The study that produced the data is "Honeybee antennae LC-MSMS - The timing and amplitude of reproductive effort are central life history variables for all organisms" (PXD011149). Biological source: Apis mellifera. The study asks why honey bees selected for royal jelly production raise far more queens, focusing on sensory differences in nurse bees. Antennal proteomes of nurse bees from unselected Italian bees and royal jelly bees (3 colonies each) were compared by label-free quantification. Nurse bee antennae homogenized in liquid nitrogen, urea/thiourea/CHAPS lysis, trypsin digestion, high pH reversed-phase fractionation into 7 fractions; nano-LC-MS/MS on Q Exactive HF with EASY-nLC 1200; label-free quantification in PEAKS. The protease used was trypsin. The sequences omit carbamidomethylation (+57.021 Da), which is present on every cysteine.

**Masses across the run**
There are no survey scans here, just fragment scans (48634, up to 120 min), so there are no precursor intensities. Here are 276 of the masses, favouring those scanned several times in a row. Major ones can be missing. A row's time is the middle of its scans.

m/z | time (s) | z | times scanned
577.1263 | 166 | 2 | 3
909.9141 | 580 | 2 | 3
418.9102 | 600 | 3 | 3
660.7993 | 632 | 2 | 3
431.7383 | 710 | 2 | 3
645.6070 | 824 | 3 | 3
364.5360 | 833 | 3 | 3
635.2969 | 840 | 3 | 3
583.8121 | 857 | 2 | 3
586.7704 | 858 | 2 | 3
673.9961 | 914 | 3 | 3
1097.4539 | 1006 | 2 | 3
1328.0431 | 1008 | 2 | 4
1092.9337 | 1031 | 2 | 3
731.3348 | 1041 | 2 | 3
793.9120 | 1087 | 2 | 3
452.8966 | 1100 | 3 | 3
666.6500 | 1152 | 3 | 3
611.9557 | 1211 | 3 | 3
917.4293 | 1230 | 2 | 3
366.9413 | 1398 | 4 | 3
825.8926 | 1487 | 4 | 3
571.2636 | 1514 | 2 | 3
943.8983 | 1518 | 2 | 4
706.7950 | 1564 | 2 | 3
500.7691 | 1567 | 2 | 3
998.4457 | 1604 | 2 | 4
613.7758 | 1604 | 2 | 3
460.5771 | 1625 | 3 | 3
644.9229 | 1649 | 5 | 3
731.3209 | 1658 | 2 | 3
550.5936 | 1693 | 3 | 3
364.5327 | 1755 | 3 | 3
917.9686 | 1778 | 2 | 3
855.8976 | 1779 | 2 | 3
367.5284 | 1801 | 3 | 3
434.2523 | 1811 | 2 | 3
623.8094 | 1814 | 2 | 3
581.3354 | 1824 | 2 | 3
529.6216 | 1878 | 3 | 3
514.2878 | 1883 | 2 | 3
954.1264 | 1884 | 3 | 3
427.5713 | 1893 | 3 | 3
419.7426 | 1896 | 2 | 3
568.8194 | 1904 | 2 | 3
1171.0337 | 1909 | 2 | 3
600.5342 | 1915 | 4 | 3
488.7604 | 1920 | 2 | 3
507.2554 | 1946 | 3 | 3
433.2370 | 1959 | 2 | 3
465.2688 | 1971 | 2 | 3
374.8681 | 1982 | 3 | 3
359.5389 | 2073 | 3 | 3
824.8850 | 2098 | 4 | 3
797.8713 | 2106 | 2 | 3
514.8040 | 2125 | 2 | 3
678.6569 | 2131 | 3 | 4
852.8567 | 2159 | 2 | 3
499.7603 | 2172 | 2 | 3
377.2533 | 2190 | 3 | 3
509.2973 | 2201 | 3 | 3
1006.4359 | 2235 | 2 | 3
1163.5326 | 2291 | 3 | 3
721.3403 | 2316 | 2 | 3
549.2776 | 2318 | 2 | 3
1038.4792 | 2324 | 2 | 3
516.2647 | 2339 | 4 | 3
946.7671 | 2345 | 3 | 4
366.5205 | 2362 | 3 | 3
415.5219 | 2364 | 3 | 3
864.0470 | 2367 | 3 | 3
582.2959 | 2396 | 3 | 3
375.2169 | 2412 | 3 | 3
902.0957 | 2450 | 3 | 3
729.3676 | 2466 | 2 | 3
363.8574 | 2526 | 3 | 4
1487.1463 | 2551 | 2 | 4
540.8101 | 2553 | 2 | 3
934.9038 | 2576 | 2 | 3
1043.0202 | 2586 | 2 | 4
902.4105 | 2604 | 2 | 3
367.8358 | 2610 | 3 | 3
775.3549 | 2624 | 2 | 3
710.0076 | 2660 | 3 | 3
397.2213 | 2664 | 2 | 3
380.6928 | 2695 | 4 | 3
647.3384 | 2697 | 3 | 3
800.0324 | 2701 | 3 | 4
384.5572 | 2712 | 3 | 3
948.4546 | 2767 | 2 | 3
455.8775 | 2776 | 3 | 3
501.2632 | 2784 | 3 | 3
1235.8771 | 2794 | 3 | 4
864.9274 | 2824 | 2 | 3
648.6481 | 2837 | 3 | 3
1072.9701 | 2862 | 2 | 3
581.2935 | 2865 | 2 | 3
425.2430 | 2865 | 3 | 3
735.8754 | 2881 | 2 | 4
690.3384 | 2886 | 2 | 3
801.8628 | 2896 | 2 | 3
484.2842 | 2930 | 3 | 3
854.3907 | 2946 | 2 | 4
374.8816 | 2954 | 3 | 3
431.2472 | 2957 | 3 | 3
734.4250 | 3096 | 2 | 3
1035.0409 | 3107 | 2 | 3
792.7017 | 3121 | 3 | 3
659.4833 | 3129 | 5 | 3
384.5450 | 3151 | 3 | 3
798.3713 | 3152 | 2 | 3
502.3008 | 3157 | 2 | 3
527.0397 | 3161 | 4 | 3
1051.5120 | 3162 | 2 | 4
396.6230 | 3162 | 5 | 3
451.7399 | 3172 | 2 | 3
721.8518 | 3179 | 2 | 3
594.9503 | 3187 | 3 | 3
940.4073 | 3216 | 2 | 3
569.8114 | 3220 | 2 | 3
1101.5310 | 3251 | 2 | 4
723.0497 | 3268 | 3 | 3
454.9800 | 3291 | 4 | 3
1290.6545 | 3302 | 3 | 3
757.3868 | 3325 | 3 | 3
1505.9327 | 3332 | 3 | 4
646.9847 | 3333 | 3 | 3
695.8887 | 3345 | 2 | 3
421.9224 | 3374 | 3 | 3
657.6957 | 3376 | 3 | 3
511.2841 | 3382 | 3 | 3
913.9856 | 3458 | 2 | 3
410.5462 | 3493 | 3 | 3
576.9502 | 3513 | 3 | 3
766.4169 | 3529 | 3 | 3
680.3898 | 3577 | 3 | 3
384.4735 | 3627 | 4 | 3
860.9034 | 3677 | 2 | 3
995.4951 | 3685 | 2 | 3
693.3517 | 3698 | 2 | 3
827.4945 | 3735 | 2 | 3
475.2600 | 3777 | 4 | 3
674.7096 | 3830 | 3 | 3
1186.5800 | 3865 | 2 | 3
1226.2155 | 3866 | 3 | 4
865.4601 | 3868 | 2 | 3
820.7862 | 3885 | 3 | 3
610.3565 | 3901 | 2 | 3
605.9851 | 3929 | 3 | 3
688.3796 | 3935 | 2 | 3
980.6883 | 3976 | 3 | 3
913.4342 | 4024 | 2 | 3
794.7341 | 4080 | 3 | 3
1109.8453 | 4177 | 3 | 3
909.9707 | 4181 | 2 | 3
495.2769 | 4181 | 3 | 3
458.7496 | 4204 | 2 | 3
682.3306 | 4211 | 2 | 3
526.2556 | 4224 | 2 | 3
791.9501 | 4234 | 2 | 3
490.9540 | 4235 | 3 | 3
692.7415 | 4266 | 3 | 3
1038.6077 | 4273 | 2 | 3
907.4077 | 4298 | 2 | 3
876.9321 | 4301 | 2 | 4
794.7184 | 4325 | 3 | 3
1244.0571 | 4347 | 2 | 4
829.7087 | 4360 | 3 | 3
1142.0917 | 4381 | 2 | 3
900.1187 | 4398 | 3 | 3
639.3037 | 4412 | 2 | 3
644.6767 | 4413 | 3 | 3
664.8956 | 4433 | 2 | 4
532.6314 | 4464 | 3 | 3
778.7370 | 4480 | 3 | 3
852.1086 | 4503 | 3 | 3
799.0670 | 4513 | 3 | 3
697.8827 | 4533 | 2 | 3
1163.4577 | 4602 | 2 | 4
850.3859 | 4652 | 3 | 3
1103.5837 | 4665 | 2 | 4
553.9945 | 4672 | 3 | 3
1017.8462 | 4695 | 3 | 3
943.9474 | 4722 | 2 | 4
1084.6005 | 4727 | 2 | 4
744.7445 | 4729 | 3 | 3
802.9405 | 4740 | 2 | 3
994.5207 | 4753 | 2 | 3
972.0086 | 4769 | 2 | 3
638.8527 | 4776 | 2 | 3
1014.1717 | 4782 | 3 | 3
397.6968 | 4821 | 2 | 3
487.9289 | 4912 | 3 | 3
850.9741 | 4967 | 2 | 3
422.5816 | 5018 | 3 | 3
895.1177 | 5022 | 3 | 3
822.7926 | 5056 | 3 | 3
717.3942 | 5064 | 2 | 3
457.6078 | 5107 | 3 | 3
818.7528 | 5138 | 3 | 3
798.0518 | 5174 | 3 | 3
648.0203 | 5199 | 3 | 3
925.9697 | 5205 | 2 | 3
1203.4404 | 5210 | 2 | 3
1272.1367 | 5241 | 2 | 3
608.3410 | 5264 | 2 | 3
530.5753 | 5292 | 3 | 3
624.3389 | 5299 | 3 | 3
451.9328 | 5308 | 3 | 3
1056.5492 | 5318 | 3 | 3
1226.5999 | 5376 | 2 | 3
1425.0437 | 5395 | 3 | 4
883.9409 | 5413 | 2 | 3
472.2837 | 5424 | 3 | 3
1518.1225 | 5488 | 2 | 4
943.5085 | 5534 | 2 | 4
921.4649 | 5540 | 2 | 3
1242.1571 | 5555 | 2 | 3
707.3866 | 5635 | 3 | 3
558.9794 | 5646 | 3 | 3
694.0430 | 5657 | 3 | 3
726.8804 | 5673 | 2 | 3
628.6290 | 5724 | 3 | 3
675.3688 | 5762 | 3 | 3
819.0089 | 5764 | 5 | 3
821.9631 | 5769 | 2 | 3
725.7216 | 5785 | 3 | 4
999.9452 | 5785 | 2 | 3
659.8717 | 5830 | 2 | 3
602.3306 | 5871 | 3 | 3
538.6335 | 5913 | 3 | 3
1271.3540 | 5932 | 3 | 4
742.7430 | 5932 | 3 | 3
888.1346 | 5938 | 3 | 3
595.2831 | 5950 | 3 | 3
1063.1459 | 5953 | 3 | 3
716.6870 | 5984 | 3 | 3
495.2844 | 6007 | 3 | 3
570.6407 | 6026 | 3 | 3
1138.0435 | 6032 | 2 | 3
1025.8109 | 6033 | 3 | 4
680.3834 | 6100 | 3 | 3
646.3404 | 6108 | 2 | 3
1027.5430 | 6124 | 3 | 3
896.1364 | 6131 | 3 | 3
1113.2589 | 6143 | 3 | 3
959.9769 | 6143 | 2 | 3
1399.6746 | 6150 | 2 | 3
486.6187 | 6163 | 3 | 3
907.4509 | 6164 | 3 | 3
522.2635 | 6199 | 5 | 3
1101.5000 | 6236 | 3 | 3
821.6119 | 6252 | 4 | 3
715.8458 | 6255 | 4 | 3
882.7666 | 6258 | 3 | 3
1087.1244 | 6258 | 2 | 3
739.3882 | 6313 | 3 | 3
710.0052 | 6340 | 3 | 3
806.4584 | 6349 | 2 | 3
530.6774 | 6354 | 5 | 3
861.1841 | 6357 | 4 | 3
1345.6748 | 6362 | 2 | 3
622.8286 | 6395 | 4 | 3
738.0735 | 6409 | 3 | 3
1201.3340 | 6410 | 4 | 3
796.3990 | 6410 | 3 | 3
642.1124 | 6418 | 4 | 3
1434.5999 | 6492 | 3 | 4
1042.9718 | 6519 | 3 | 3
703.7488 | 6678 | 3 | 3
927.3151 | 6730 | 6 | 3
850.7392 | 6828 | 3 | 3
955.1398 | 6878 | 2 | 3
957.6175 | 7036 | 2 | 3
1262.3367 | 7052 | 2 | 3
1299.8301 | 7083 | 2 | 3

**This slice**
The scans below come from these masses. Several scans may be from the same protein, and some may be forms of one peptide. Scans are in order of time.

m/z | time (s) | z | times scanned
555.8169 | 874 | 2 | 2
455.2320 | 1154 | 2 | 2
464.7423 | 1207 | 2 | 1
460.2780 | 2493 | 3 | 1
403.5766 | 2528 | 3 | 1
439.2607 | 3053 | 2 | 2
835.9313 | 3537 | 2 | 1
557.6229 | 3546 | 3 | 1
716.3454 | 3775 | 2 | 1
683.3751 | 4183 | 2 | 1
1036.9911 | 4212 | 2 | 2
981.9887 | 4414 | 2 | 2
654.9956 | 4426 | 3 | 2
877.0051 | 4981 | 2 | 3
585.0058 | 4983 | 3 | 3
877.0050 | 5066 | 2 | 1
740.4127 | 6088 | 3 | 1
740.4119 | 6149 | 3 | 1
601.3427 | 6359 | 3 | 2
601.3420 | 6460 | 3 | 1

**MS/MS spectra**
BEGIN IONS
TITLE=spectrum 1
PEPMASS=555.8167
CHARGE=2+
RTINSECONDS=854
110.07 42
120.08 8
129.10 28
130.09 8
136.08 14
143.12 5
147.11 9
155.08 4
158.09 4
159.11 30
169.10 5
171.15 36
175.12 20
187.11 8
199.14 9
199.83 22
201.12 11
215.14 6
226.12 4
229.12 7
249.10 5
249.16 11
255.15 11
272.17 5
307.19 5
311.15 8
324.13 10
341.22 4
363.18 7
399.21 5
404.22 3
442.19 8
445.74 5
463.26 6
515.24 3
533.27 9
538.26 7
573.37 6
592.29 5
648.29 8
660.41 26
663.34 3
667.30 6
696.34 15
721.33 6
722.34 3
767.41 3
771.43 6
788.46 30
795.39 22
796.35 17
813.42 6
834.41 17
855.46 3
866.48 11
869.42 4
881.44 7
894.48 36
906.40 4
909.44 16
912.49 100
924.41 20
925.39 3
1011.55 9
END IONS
Annotation: 855.46 (y8), 912.49 (y9 +G), 1011.55 (y10 +V), 199.14 (b2 +VV), 894.48 (b9), 171.15 (a2), 866.48 (a9), 399.21 (int. GGQR)
Putative IDs:
- VVGGQRPAEVV (prob. 90%)
Looks chimeric with: DAHQSLLATR/2 at m/z 556.30, with 175.12 (y1), 324.13 (b3), 573.37 (y5), 660.41 (y6), 788.46 (y7)

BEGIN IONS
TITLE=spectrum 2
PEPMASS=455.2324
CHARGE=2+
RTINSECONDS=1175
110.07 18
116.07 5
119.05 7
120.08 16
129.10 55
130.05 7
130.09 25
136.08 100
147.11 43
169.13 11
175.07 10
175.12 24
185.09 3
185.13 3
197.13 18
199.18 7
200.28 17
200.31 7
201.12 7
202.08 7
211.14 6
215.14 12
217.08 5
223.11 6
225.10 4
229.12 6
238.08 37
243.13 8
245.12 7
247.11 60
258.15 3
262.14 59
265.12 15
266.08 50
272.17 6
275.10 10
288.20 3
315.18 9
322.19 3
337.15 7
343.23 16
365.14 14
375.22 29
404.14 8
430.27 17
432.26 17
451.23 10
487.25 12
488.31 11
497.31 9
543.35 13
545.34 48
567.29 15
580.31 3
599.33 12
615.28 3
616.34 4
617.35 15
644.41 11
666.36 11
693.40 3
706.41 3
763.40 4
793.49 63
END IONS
Annotation: 147.11 (y1 +K), 262.14 (y2 +D), 375.22 (y3 +I), 488.31 (y4 +I), 617.35 (y5 +E), 129.10 (y1-18), 130.09 (y1-17), 599.33 (y5-18), 275.10 (b2-18), 404.14 (b3-18), 265.12 (a2), 136.08 (imm Y)
Putative IDs:
- EYEIIDK (prob. 99%)

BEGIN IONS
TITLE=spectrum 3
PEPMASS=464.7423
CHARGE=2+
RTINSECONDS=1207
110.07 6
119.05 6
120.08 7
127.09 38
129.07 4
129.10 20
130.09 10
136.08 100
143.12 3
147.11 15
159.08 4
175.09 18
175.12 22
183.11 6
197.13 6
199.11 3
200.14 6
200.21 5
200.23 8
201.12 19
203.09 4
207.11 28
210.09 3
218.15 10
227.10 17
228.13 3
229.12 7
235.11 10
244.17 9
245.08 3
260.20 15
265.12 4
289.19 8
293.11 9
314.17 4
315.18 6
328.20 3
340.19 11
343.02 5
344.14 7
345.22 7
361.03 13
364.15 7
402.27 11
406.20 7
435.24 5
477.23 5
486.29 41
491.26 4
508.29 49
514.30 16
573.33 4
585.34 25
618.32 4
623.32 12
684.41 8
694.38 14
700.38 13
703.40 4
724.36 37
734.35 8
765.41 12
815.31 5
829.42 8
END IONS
Annotation: 147.11 (y1 +K), 218.15 (y2 +A), 289.19 (y3 +A), 402.27 (y4 +L), 694.38 (y6 +YE), 765.41 (y7 +A), 235.11 (b2 +YA), 129.10 (y1-18), 130.09 (y1-17), 200.14 (y2-18), 201.12 (y2-17), 207.11 (a2), 314.17 (int. ELA), 364.15 (int. AYE), 406.20 (int. YEL), 477.23 (int. AYEL), 136.08 (imm Y)
Putative IDs:
- YAYELAAK (prob. 99%)
Looks chimeric with: AMTDYGIR/2 at m/z 463.72, with 175.12 (y1), 203.09 (b2), 345.22 (y3), 508.29 (y4), 623.32 (y5), 724.36 (y6)

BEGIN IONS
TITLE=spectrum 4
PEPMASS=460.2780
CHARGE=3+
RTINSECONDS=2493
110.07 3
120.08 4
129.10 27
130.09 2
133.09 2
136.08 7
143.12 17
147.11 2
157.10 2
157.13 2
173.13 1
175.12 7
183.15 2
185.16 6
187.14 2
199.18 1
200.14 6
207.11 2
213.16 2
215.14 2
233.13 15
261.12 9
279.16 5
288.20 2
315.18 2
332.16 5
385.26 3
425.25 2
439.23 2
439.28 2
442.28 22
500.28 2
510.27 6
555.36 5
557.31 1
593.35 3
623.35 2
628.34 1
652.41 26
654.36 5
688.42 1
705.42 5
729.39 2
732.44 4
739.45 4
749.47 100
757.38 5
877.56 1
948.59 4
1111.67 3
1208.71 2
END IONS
Annotation: 175.12 (y1 +R), 288.20 (y2 +L), 385.26 (y3 +P), 442.28 (y4 +G), 555.36 (y5 +I), 652.41 (y6 +P), 749.47 (y7 +P), 877.56 (y8 +K), 439.28 (y8(2+)), 948.59 (y9 +A), 1111.67 (y10 +Y), 1208.71 (y11 +P), 425.25 (y4-17), 732.44 (y7-17), 143.12 (a2), 200.14 (int. AK), 233.13 (int. PY-28), 261.12 (int. PY), 332.16 (int. PYA), 557.31 (int. PYAKP), 654.36 (int. PYAKPP), 136.08 (imm Y)
Putative IDs:
- GIPYAKPPIGPLR (prob. 99%)

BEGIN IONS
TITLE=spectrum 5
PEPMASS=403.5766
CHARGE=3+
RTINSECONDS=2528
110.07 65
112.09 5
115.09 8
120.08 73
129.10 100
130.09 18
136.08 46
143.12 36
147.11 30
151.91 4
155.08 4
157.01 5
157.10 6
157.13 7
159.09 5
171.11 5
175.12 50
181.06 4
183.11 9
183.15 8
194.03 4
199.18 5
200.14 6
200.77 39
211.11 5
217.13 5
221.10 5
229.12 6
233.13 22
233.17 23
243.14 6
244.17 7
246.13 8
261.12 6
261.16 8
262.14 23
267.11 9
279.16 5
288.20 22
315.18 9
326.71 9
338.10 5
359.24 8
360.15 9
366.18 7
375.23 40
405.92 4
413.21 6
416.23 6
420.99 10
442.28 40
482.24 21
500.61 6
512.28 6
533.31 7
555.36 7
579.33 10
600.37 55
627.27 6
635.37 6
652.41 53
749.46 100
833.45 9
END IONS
Relative to scan 4, the neutral mass is about 170.10 Da lighter. Recurring here: scan 4's y1, y2, y4, y5, y6 and y7.
Annotation: 175.12 (y1 +R), 288.20 (y2 +L), 442.28 (y4 +GP), 555.36 (y5 +I), 652.41 (y6 +P), 326.71 (y6(2+)), 749.46 (y7 +P), 375.23 (y7(2+)), 261.12 (b2 +PY), 279.16 (b5(2+) +AKP), 233.13 (a2), 112.09 (imm R-17), 136.08 (imm Y)
Putative IDs:
- PYAKPPIGPLR (prob. 99%)

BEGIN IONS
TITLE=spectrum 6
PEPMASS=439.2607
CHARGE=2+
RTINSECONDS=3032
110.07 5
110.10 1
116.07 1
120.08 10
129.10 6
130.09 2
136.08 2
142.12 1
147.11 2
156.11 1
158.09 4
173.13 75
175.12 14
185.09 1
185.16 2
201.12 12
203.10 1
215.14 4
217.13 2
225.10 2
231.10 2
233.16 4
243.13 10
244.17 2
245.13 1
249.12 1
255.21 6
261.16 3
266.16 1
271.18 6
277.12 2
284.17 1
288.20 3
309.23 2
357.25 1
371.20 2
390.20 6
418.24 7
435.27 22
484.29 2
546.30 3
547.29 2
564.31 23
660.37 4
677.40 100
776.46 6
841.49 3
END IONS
Annotation: 175.12 (y1 +R), 288.20 (y2 +L), 435.27 (y3 +F), 564.31 (y4 +E), 677.40 (y5 +L), 776.46 (y6 +V), 201.12 (b2 +TV), 158.09 (y1-17), 271.18 (y2-17), 418.24 (y3-17), 546.30 (y4-18), 547.29 (y4-17), 660.37 (y5-17), 173.13 (a2), 215.14 (int. LE-28), 233.16 (int. FL-28), 243.13 (int. LE), 249.12 (int. EF-28), 261.16 (int. FL), 277.12 (int. EF), 390.20 (int. LEF), 120.08 (imm F)
Putative IDs:
- TVLEFLR (prob. 99%)

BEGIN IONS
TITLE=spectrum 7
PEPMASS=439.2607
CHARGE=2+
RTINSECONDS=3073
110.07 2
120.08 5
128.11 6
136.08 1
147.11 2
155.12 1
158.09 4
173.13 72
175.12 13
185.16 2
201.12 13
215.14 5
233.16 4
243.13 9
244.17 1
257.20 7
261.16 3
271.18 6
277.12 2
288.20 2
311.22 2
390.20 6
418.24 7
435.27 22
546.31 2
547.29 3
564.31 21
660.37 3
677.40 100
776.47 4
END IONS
The same precursor as scan 6. Recurring here: scan 6's b2, y1, y2, y3, y4, y5 and y6.
Annotation: 175.12 (y1 +R), 288.20 (y2 +L), 435.27 (y3 +F), 564.31 (y4 +E), 677.40 (y5 +L), 776.47 (y6 +V), 201.12 (b2 +TV), 158.09 (y1-17), 271.18 (y2-17), 418.24 (y3-17), 546.31 (y4-18), 660.37 (y5-17), 173.13 (a2), 215.14 (int. LE-28), 233.16 (int. FL-28), 243.13 (int. LE), 261.16 (int. FL), 277.12 (int. EF), 390.20 (int. LEF), 120.08 (imm F)
Putative IDs:
- TVLEFLR (prob. 99%)

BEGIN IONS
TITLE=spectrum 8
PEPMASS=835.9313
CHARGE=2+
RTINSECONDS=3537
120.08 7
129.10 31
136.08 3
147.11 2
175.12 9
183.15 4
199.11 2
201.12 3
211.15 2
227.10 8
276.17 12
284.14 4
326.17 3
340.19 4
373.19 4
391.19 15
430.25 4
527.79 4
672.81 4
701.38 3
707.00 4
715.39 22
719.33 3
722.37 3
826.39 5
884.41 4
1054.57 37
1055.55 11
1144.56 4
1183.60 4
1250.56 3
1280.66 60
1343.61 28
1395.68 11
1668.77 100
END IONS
Annotation: 175.12 (y1 +R), 715.39 (y6), 1054.57 (y9 +PLE), 527.79 (y9(2+)), 1183.60 (y10 +E), 1280.66 (y11 +P), 1395.68 (y12 +D), 276.17 (b2 +FK), 391.19 (b3 +D), 373.19 (b3-18), 183.15 (int. PL-28), 199.11 (int. PE-28), 211.15 (int. PL), 227.10 (int. PE), 284.14 (int. PW), 340.19 (int. EPL), 120.08 (imm F)
Putative IDs:
- FKDPEPLEPWSGIR (prob. 90%)

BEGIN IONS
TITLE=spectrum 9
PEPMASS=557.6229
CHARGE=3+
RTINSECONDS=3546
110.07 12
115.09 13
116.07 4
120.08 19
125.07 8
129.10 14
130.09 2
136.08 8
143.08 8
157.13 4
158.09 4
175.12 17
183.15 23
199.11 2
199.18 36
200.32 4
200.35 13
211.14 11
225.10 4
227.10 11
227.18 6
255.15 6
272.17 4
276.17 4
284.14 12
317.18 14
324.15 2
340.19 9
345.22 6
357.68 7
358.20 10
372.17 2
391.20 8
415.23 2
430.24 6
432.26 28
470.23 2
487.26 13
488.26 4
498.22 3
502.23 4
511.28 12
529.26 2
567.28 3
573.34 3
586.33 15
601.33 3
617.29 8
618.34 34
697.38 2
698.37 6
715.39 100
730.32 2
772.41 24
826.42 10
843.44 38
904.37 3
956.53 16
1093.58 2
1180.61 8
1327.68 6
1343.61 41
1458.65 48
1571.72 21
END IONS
The same neutral mass as scan 8, in a different charge state and at about the same time. The peaks in common include scan 8's b2, b3, y1 and y6.
Annotation: 175.12 (y1 +R), 345.22 (y3 +GI), 432.26 (y4 +S), 618.34 (y5 +W), 715.39 (y6 +P), 358.20 (y6(2+)), 276.17 (b2 +FK), 391.20 (b3 +D), 617.29 (b5 +PE), 357.68 (b6(2+) +P), 158.09 (y1-17), 415.23 (y4-17), 697.38 (y6-18), 698.37 (y6-17), 826.42 (y7-18), 340.19 (int. EPL), 120.08 (imm F)
Putative IDs:
- FKDPEPLEPWSGIR (prob. 99%)

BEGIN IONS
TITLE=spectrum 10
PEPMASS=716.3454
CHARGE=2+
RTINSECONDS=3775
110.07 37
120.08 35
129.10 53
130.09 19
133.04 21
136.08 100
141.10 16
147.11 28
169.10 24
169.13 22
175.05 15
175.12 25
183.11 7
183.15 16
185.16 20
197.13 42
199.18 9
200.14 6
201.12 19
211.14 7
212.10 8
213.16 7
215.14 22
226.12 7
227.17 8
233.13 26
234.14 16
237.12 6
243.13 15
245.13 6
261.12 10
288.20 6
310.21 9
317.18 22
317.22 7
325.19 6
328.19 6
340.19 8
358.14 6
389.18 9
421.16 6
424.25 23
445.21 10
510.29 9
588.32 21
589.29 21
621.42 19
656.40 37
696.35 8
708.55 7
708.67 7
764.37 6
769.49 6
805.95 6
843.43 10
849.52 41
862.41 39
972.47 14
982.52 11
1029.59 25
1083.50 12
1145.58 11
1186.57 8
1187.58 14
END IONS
Annotation: 147.11 (y1 +K), 234.14 (y2 +S), 510.29 (y4 +YL), 696.35 (y6 +AD), 843.43 (y7 +F), 972.47 (y8 +E), 169.10 (b2 +AP), 129.10 (y1-18), 130.09 (y1-17), 1083.50 (y9-17), 141.10 (a2), 389.18 (int. PYQ), 120.08 (imm F), 136.08 (imm Y)
Putative IDs:
- APYQEFADYLSK (prob. 99%)

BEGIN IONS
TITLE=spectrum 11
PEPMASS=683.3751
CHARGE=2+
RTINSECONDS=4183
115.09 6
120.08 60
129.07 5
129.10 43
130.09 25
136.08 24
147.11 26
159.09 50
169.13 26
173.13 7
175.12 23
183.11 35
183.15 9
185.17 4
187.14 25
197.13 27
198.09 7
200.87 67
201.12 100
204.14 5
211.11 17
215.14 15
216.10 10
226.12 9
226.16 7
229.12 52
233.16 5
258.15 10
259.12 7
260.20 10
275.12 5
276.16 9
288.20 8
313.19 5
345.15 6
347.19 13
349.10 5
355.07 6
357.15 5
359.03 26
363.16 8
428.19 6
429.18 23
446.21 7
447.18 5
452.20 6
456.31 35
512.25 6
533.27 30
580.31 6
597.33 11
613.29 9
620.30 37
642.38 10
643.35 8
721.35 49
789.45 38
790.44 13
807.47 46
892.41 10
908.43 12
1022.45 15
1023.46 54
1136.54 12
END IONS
Annotation: 147.11 (y1 +K), 260.20 (y2 +I), 456.31 (y4 +PV), 642.38 (y6 +GE), 789.45 (y7 +F), 216.10 (b2 +QS), 363.16 (b3 +F), 129.10 (y1-18), 130.09 (y1-17), 313.19 (y6-17(2+)), 198.09 (b2-18), 345.15 (b3-18), 446.21 (b4-18), 447.18 (b4-17), 892.41 (b8-18), 120.08 (imm F)
Putative IDs:
- QSFTIFGEPVIK (prob. 99%)
Looks chimeric with: EVIDWTSWAEK/2 at m/z 682.33, with 229.12 (b2), 276.16 (y2), 347.19 (y3), 533.27 (y4), 620.30 (y5), 721.35 (y6), 1022.45 (y8)

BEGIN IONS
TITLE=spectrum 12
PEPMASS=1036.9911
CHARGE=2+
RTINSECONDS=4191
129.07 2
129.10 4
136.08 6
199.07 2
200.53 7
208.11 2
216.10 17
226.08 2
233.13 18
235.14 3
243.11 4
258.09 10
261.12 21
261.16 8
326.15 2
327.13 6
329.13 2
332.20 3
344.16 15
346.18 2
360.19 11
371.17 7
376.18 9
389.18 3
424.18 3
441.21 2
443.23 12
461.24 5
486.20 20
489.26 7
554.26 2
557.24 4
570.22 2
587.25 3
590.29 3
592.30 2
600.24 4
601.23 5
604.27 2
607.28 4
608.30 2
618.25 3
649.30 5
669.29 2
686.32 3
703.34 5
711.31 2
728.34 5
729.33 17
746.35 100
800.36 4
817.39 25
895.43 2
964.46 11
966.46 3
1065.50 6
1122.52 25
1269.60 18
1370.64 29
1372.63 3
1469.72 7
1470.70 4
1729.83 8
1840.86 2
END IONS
Annotation: 261.16 (y2 +NK), 376.18 (y3 +D), 489.26 (y4 +I), 649.30 (y5 +C), 746.35 (y6 +P), 817.39 (y7 +A), 964.46 (y8 +F), 1065.50 (y9 +T), 1122.52 (y10 +G), 1269.60 (y11 +F), 1370.64 (y12 +T), 1469.72 (y13 +V), 1729.83 (y15 +PY), 216.10 (b2 +TN), 344.16 (b3 +Q), 441.21 (b4 +P), 604.27 (b5 +Y), 703.34 (b6 +V), 129.10 (y1-18), 728.34 (y6-18), 729.33 (y6-17), 800.36 (y7-17), 1840.86 (y16-17), 199.07 (b2-17), 326.15 (b3-18), 327.13 (b3-17), 424.18 (b4-17), 587.25 (b5-17), 686.32 (b6-17), 233.13 (int. PY-28), 243.11 (int. NQ), 258.09 (int. PC), 261.12 (int. PY), 329.13 (int. APC), 360.19 (int. PYV), 371.17 (int. PCI), 389.18 (int. QPY), 461.24 (int. PYVT), 486.20 (int. PCID), 600.24 (int. PCIDN), 608.30 (int. PYVTF), 136.08 (imm Y)
Putative IDs:
- TNQPYVTFGTFAPCIDNK (prob. 99%)

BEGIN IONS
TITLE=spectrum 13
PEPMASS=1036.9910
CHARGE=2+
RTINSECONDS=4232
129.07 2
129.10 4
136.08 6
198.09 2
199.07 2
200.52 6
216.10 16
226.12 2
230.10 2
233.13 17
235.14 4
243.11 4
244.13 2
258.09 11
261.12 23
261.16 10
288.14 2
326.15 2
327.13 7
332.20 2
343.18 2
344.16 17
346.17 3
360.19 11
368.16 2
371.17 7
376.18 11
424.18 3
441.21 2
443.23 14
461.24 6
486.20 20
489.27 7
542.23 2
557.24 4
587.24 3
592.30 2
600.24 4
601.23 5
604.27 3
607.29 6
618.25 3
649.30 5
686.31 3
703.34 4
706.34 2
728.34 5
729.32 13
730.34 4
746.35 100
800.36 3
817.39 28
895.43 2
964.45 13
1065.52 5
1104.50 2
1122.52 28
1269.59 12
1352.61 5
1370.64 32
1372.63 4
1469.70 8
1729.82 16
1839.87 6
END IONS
The same precursor as scan 12. The peaks in common include scan 12's y6, y7, y8, y10, y11, y12, y13 and y15.
Annotation: 261.16 (y2 +NK), 376.18 (y3 +D), 489.27 (y4 +I), 649.30 (y5 +C), 746.35 (y6 +P), 817.39 (y7 +A), 964.45 (y8 +F), 1122.52 (y10 +GT), 1269.59 (y11 +F), 1370.64 (y12 +T), 1469.70 (y13 +V), 1729.82 (y15 +PY), 216.10 (b2 +TN), 344.16 (b3 +Q), 441.21 (b4 +P), 604.27 (b5 +Y), 703.34 (b6 +V), 129.10 (y1-18), 244.13 (y2-17), 728.34 (y6-18), 729.32 (y6-17), 800.36 (y7-17), 1839.87 (y16-18), 198.09 (b2-18), 199.07 (b2-17), 326.15 (b3-18), 327.13 (b3-17), 424.18 (b4-17), 587.24 (b5-17), 686.31 (b6-17), 226.12 (int. QP), 230.10 (int. PC-28), 233.13 (int. PY-28), 243.11 (int. NQ), 258.09 (int. PC), 261.12 (int. PY), 360.19 (int. PYV), 371.17 (int. PCI), 461.24 (int. PYVT), 486.20 (int. PCID), 136.08 (imm Y)
Putative IDs:
- TNQPYVTFGTFAPCIDNK (prob. 99%)

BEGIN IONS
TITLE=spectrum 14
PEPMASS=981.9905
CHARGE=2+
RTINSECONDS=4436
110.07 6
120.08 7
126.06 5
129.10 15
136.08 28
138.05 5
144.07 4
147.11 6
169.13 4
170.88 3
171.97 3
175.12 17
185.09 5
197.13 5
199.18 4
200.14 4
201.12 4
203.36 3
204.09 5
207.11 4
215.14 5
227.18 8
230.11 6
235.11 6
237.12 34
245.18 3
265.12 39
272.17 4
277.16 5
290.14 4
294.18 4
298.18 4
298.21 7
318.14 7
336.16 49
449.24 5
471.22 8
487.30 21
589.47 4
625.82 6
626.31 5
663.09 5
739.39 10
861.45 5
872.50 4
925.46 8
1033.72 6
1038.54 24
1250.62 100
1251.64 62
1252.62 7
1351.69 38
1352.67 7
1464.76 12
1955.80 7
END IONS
Annotation: 175.12 (y1 +R), 487.30 (y4 +QAL), 739.39 (y6 +HD), 925.46 (y7 +W), 1038.54 (y8 +L), 1250.62 (y10 +PD), 625.82 (y10(2+)), 1351.69 (y11 +T), 1464.76 (y12 +L), 265.12 (b2 +TY), 336.16 (b3 +A), 318.14 (b3-18), 237.12 (a2), 197.13 (int. LT-18), 207.11 (int. YA-28), 215.14 (int. LT), 235.11 (int. YA), 277.16 (int. YL), 449.24 (int. AYLT), 110.07 (imm H), 136.08 (imm Y)
Putative IDs:
- TYAYLTPDLWHDQALR (prob. 99%)

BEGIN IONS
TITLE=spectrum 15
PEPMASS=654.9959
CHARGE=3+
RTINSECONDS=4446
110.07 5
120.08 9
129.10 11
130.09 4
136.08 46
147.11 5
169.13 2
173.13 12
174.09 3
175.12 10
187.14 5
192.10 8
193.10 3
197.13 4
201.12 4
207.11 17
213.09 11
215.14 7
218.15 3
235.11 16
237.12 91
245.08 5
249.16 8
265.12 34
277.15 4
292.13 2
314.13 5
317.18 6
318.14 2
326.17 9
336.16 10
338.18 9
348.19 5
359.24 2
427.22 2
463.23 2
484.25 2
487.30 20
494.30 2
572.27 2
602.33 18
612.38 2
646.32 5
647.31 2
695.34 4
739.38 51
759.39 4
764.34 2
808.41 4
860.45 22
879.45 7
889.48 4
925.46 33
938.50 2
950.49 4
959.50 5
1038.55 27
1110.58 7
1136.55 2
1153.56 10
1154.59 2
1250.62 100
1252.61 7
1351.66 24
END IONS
The same neutral mass as scan 14, in a different charge state and at about the same time. Recurring here: scan 14's b3, y1, y4, y6, y7, y8, y10 and y11.
Annotation: 175.12 (y1 +R), 359.24 (y3 +AL), 487.30 (y4 +Q), 602.33 (y5 +D), 739.38 (y6 +H), 925.46 (y7 +W), 463.23 (y7(2+)), 1038.55 (y8 +L), 1250.62 (y10 +PD), 1351.66 (y11 +T), 265.12 (b2 +TY), 336.16 (b3 +A), 1136.55 (y9-17), 318.14 (b3-18), 695.34 (b6-18), 237.12 (a2), 187.14 (int. LT-28), 197.13 (int. LT-18), 207.11 (int. YA-28), 213.09 (int. PD), 215.14 (int. LT), 235.11 (int. YA), 249.16 (int. YL-28), 277.15 (int. YL), 314.13 (int. TPD), 326.17 (int. PDL), 348.19 (int. AYL), 427.22 (int. LTPD), 764.34 (int. PDLWHD), 110.07 (imm H), 136.08 (imm Y)
Putative IDs:
- TYAYLTPDLWHDQALR (prob. 99%)
Looks chimeric with: IKDLYQQLVTLNNEAAK/3 at m/z 654.36, with 147.11 (y1), 218.15 (y2), 646.32 (y6), 759.39 (y7), 860.45 (y8), 889.48 (b7)

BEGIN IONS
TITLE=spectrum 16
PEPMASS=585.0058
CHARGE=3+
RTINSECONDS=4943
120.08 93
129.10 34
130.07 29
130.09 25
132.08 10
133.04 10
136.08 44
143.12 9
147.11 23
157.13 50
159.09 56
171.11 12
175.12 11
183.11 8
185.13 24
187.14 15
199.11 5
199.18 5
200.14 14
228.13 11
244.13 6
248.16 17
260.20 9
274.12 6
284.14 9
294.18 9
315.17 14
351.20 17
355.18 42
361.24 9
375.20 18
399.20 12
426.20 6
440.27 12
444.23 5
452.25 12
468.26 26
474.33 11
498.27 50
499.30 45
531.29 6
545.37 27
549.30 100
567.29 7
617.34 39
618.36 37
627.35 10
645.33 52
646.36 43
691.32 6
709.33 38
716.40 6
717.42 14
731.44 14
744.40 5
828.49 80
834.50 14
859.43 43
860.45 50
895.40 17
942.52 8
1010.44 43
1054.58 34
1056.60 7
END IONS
Annotation: 147.11 (y1 +K), 248.16 (y2 +T), 361.24 (y3 +I), 474.33 (y4 +I), 545.37 (y5 +A), 731.44 (y6 +W), 828.49 (y7 +P), 942.52 (y8 +N), 185.13 (b2 +AI), 627.35 (b7), 129.10 (y1-18), 130.09 (y1-17), 157.13 (a2), 228.13 (int. GVA), 244.13 (int. SGV), 315.17 (int. SGVA), 355.18 (int. PWA), 468.26 (int. PWAI), 159.09 (imm W)
Putative IDs:
- AIAQSGVAINPWAIITK (prob. 99%)
Looks chimeric with: RTIQFVDWCPTGFK/3 at m/z 585.63, with 294.18 (y2), 351.20 (y3), 452.25 (y4), 499.30 (b4), 549.30 (y5), 646.36 (b5), 709.33 (y6), 1010.44 (y8)

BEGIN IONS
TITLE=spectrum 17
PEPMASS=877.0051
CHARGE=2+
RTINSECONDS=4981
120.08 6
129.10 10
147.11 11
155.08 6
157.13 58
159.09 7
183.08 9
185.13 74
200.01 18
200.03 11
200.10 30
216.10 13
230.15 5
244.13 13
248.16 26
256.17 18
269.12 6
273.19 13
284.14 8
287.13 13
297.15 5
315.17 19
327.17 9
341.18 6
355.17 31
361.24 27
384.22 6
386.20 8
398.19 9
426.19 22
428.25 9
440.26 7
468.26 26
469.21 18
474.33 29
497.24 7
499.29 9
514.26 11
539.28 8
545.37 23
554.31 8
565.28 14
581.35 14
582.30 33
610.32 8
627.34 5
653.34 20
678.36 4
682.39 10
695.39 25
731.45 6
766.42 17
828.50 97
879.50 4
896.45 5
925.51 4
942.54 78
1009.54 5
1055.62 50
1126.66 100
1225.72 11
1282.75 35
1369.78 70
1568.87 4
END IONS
Same neutral mass as scan 16, in a different charge state. Recurring here: scan 16's y1, y2, y3, y4, y5, y6, y7 and y8.
Annotation: 147.11 (y1 +K), 248.16 (y2 +T), 361.24 (y3 +I), 474.33 (y4 +I), 545.37 (y5 +A), 731.45 (y6 +W), 828.50 (y7 +P), 942.54 (y8 +N), 1055.62 (y9 +I), 1126.66 (y10 +A), 1225.72 (y11 +V), 1282.75 (y12 +G), 1369.78 (y13 +S), 1568.87 (y15 +AQ), 185.13 (b2 +AI), 256.17 (b3 +A), 384.22 (b4 +Q), 627.34 (b7 +SGV), 925.51 (b10 +AIN), 129.10 (y1-18), 230.15 (y2-18), 610.32 (b7-17), 157.13 (a2), 200.10 (int. AQ), 216.10 (int. QS), 244.13 (int. SGV), 269.12 (int. AQS-18), 284.14 (int. PW), 287.13 (int. AQS), 315.17 (int. SGVA), 468.26 (int. PWAI), 581.35 (int. PWAII), 682.39 (int. PWAIIT), 159.09 (imm W)
Putative IDs:
- AIAQSGVAINPWAIITK (prob. 99%)

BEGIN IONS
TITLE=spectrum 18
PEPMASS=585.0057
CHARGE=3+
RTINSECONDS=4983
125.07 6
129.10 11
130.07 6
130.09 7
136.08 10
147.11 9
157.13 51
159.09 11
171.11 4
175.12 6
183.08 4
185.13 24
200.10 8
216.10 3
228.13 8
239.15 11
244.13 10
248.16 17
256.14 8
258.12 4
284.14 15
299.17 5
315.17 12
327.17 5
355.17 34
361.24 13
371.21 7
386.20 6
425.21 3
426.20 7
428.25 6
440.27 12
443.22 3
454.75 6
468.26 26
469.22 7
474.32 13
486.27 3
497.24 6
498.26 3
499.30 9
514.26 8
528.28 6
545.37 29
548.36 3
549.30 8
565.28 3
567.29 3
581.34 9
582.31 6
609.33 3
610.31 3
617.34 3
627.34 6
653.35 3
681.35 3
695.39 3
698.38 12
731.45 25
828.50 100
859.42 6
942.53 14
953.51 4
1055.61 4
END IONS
Same precursor as scan 16. Recurring here: that scan's b7, y1, y2, y3, y4, y5, y6 and y7.
Annotation: 147.11 (y1 +K), 248.16 (y2 +T), 361.24 (y3 +I), 474.32 (y4 +I), 545.37 (y5 +A), 731.45 (y6 +W), 828.50 (y7 +P), 185.13 (b2 +AI), 528.28 (b6), 627.34 (b7 +V), 698.38 (b8 +A), 129.10 (y1-18), 130.09 (y1-17), 609.33 (b7-18), 610.31 (b7-17), 681.35 (b8-17), 157.13 (a2), 171.11 (int. VA), 200.10 (int. AQ), 216.10 (int. QS), 228.13 (int. IN), 244.13 (int. SGV), 256.14 (int. PW-28), 258.12 (int. WA), 284.14 (int. PW), 299.17 (int. AIN), 315.17 (int. SGVA), 355.17 (int. PWA), 371.21 (int. WAI), 468.26 (int. PWAI), 469.22 (int. NPWA), 581.34 (int. PWAII), 159.09 (imm W)
Putative IDs:
- AIAQSGVAINPWAIITK (prob. 99%)

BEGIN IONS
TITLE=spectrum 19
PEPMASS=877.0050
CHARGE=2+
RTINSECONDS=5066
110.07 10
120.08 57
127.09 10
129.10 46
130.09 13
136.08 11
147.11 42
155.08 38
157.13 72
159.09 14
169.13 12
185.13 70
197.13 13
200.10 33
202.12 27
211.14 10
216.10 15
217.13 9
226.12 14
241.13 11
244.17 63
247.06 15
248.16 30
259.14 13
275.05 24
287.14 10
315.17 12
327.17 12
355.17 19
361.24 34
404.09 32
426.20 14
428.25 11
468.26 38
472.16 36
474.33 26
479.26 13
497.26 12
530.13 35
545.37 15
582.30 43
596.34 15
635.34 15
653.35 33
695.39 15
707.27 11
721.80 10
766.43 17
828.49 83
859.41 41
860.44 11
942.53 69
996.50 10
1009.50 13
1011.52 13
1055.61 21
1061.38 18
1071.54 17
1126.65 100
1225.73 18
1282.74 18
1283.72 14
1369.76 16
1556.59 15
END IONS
The same neutral mass as scan 16, at another charge, but 2 min later. Shared peaks include that scan's b2, y1, y2, y3, y4, y5, y7 and y8.
Annotation: 147.11 (y1 +K), 248.16 (y2 +T), 361.24 (y3 +I), 474.33 (y4 +I), 545.37 (y5 +A), 828.49 (y7 +PW), 942.53 (y8 +N), 1055.61 (y9 +I), 1126.65 (y10 +A), 1225.73 (y11 +V), 1282.74 (y12 +G), 1369.76 (y13 +S), 185.13 (b2 +AI), 129.10 (y1-18), 130.09 (y1-17), 157.13 (a2), 287.14 (int. AQS), 315.17 (int. SGVA), 468.26 (int. PWAI), 159.09 (imm W)
Putative IDs:
- AIAQSGVAINPWAIITK (prob. 99%)

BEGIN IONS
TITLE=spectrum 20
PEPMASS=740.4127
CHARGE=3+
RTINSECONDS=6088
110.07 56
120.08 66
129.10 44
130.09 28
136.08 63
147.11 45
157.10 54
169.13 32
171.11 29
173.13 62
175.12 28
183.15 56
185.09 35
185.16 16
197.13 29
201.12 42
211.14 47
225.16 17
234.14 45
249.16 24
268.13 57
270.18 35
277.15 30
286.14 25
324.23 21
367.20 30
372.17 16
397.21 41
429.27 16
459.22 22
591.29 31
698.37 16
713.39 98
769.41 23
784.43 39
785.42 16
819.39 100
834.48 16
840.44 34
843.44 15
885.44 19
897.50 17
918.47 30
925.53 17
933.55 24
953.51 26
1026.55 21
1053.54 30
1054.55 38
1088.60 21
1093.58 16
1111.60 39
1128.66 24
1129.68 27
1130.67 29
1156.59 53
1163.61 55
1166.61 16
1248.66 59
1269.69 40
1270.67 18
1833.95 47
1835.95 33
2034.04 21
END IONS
Annotation: 147.11 (y1 +K), 713.39 (y7), 784.43 (y8 +A), 897.50 (y9 +I), 1026.55 (y10 +E), 1163.61 (y11 +H), 171.11 (b2 +LG), 270.18 (b3 +V), 129.10 (y1-18), 130.09 (y1-17), 110.07 (imm H), 120.08 (imm F)
Putative IDs:
- LGVLGFLNLEHEIAPGNQGLK (prob. 90%)
Looks chimeric with: SPTVLEELTHGTLAASTLYSK/3 at m/z 740.06, with 185.09 (b2), 234.14 (y2), 286.14 (b3), 397.21 (y3), 698.37 (y6), 769.41 (y7), 840.44 (y8), 1111.60 (y11), 1248.66 (y12), 1833.95 (y17)

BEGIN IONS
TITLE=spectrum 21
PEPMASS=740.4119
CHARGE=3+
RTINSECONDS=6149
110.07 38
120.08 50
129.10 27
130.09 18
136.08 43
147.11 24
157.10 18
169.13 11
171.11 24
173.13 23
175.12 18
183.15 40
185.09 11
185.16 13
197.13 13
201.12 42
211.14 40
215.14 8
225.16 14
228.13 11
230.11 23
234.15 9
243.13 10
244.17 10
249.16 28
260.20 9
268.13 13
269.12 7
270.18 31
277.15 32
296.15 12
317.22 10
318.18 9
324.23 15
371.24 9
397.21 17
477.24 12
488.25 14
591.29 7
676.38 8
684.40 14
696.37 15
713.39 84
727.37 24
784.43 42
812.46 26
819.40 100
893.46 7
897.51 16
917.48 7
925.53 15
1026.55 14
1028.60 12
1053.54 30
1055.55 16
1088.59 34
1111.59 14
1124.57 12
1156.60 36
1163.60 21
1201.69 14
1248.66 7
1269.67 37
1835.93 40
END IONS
The same precursor as scan 20. Recurring here: scan 20's b2, b3, y1, y7, y8, y9, y10 and y11.
Annotation: 147.11 (y1 +K), 260.20 (y2 +L), 317.22 (y3 +G), 713.39 (y7), 784.43 (y8 +A), 897.51 (y9 +I), 1026.55 (y10 +E), 1163.60 (y11 +H), 171.11 (b2 +LG), 270.18 (b3 +V), 129.10 (y1-18), 130.09 (y1-17), 696.37 (y7-17), 269.12 (int. PGN), 318.18 (int. LGF), 110.07 (imm H), 120.08 (imm F)
Putative IDs:
- LGVLGFLNLEHEIAPGNQGLK (prob. 99%)

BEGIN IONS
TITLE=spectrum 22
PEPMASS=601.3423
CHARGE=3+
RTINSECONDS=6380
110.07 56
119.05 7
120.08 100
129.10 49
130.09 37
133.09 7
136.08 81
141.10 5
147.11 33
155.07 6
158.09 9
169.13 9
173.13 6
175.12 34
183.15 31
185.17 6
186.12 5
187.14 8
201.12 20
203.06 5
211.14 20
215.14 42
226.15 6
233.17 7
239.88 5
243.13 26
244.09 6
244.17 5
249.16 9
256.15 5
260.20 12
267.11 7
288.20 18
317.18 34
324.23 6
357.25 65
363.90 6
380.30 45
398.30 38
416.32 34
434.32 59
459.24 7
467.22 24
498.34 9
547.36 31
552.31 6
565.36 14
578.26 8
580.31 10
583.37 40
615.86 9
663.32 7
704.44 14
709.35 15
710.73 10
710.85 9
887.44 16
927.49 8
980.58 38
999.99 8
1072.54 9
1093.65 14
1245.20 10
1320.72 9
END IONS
Annotation: 147.11 (y1 +K), 260.20 (y2 +I), 357.25 (y3 +P), 704.44 (y6 +FSL), 980.58 (y8 +YL), 615.86 (y10(2+) +HI), 243.13 (b2 +IE), 709.35 (b6), 129.10 (y1-18), 130.09 (y1-17), 215.14 (a2), 173.13 (int. SL-28), 183.15 (int. LP-28), 201.12 (int. SL), 211.14 (int. LP), 267.11 (int. EH), 324.23 (int. LPI), 467.22 (int. SLEH), 110.07 (imm H), 120.08 (imm F), 136.08 (imm Y)
Putative IDs:
- IESLEHIYLFSLPIK (prob. 99%)

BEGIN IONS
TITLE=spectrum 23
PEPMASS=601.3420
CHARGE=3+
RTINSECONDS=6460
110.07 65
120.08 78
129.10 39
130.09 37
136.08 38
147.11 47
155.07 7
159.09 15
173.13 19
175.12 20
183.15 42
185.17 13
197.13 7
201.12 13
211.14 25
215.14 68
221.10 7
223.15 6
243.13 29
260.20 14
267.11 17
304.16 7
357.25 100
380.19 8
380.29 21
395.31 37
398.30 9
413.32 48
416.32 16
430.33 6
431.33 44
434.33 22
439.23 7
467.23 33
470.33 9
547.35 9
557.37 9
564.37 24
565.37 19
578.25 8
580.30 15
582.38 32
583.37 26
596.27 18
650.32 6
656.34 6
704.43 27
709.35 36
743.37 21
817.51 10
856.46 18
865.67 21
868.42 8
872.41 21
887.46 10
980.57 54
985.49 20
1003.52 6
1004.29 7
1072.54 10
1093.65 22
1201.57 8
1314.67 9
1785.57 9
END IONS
Same precursor as scan 22. Shared peaks include scan 22's b2, b6, y1, y2, y3, y6 and y8.
Annotation: 147.11 (y1 +K), 260.20 (y2 +I), 357.25 (y3 +P), 470.33 (y4 +L), 557.37 (y5 +S), 704.43 (y6 +F), 817.51 (y7 +L), 980.57 (y8 +Y), 1093.65 (y9 +I), 243.13 (b2 +IE), 709.35 (b6), 985.49 (b8 +IY), 129.10 (y1-18), 130.09 (y1-17), 1314.67 (b11-18), 215.14 (a2), 173.13 (int. SL-28), 183.15 (int. LP-28), 201.12 (int. SL), 211.14 (int. LP), 267.11 (int. EH), 380.19 (int. LEH), 110.07 (imm H), 120.08 (imm F), 136.08 (imm Y)
Putative IDs:
- IESLEHIYLFSLPIK (prob. 99%)

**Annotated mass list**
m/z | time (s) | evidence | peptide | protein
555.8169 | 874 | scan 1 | VVGGQRPAEVV | Small ribosomal subunit protein uS5 (A0A7M7R3A6)
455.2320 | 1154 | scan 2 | EYEIIDK | Small ribosomal subunit protein uS5 (A0A7M7R3A6)
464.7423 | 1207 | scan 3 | YAYELAAK | Carboxylic ester hydrolase (A0A7M7R6Z5)
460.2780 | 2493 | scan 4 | GIPYAKPPIGPLR | Carboxylic ester hydrolase (A0A7M7R6Z5)
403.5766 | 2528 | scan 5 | PYAKPPIGPLR | Carboxylic ester hydrolase (A0A7M7R6Z5)
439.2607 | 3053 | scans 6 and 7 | TVLEFLR | Carboxylic ester hydrolase (A0A7M7R6Z5)
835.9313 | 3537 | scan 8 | FKDPEPLEPWSGIR | Carboxylic ester hydrolase (A0A7M7R6Z5)
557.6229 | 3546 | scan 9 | FKDPEPLEPWSGIR | Carboxylic ester hydrolase (A0A7M7R6Z5)
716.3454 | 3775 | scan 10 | APYQEFADYLSK | Small ribosomal subunit protein uS5 (A0A7M7R3A6)
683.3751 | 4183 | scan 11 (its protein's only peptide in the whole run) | QSFTIFGEPVIK | Cytochrome c oxidase assembly protein COX20, mitochondrial (A0A7M7GSU7) (rests on one peptide)
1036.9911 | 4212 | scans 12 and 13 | TNQPYVTFGTFAPCIDNK | Carboxylic ester hydrolase (A0A7M7R6Z5)
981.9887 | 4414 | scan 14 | TYAYLTPDLWHDQALR | Small ribosomal subunit protein uS5 (A0A7M7R3A6)
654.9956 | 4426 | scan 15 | TYAYLTPDLWHDQALR | Small ribosomal subunit protein uS5 (A0A7M7R3A6)
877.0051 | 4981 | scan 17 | AIAQSGVAINPWAIITK | Carboxylic ester hydrolase (A0A7M7R6Z5)
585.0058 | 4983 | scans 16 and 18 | AIAQSGVAINPWAIITK | Carboxylic ester hydrolase (A0A7M7R6Z5)
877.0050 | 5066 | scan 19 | AIAQSGVAINPWAIITK | Carboxylic ester hydrolase (A0A7M7R6Z5)
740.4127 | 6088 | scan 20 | LGVLGFLNLEHEIAPGNQGLK | Carboxylic ester hydrolase (A0A7M7R6Z5)
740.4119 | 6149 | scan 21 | LGVLGFLNLEHEIAPGNQGLK | Carboxylic ester hydrolase (A0A7M7R6Z5)
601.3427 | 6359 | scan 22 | IESLEHIYLFSLPIK | Small ribosomal subunit protein uS5 (A0A7M7R3A6)
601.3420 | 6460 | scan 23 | IESLEHIYLFSLPIK | Small ribosomal subunit protein uS5 (A0A7M7R3A6)

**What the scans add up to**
- Scans 1, 2, 10, 14, 15, 22 and 23: 5 peptides of Small ribosomal subunit protein uS5 (409326, A0A7M7R3A6). These scans cover residues 66-87, 238-253, 255-266 and 270-280 of its 280 residues.
- Scans 3, 4, 5, 6, 7, 8, 9, 12, 13, 16, 17, 18, 19, 20 and 21: 8 peptides of Carboxylic ester hydrolase (LOC409171, A0A7M7R6Z5). These scans cover residues 33-59, 140-160, 211-227, 232-239, 249-255 and 272-289 of its 538 residues.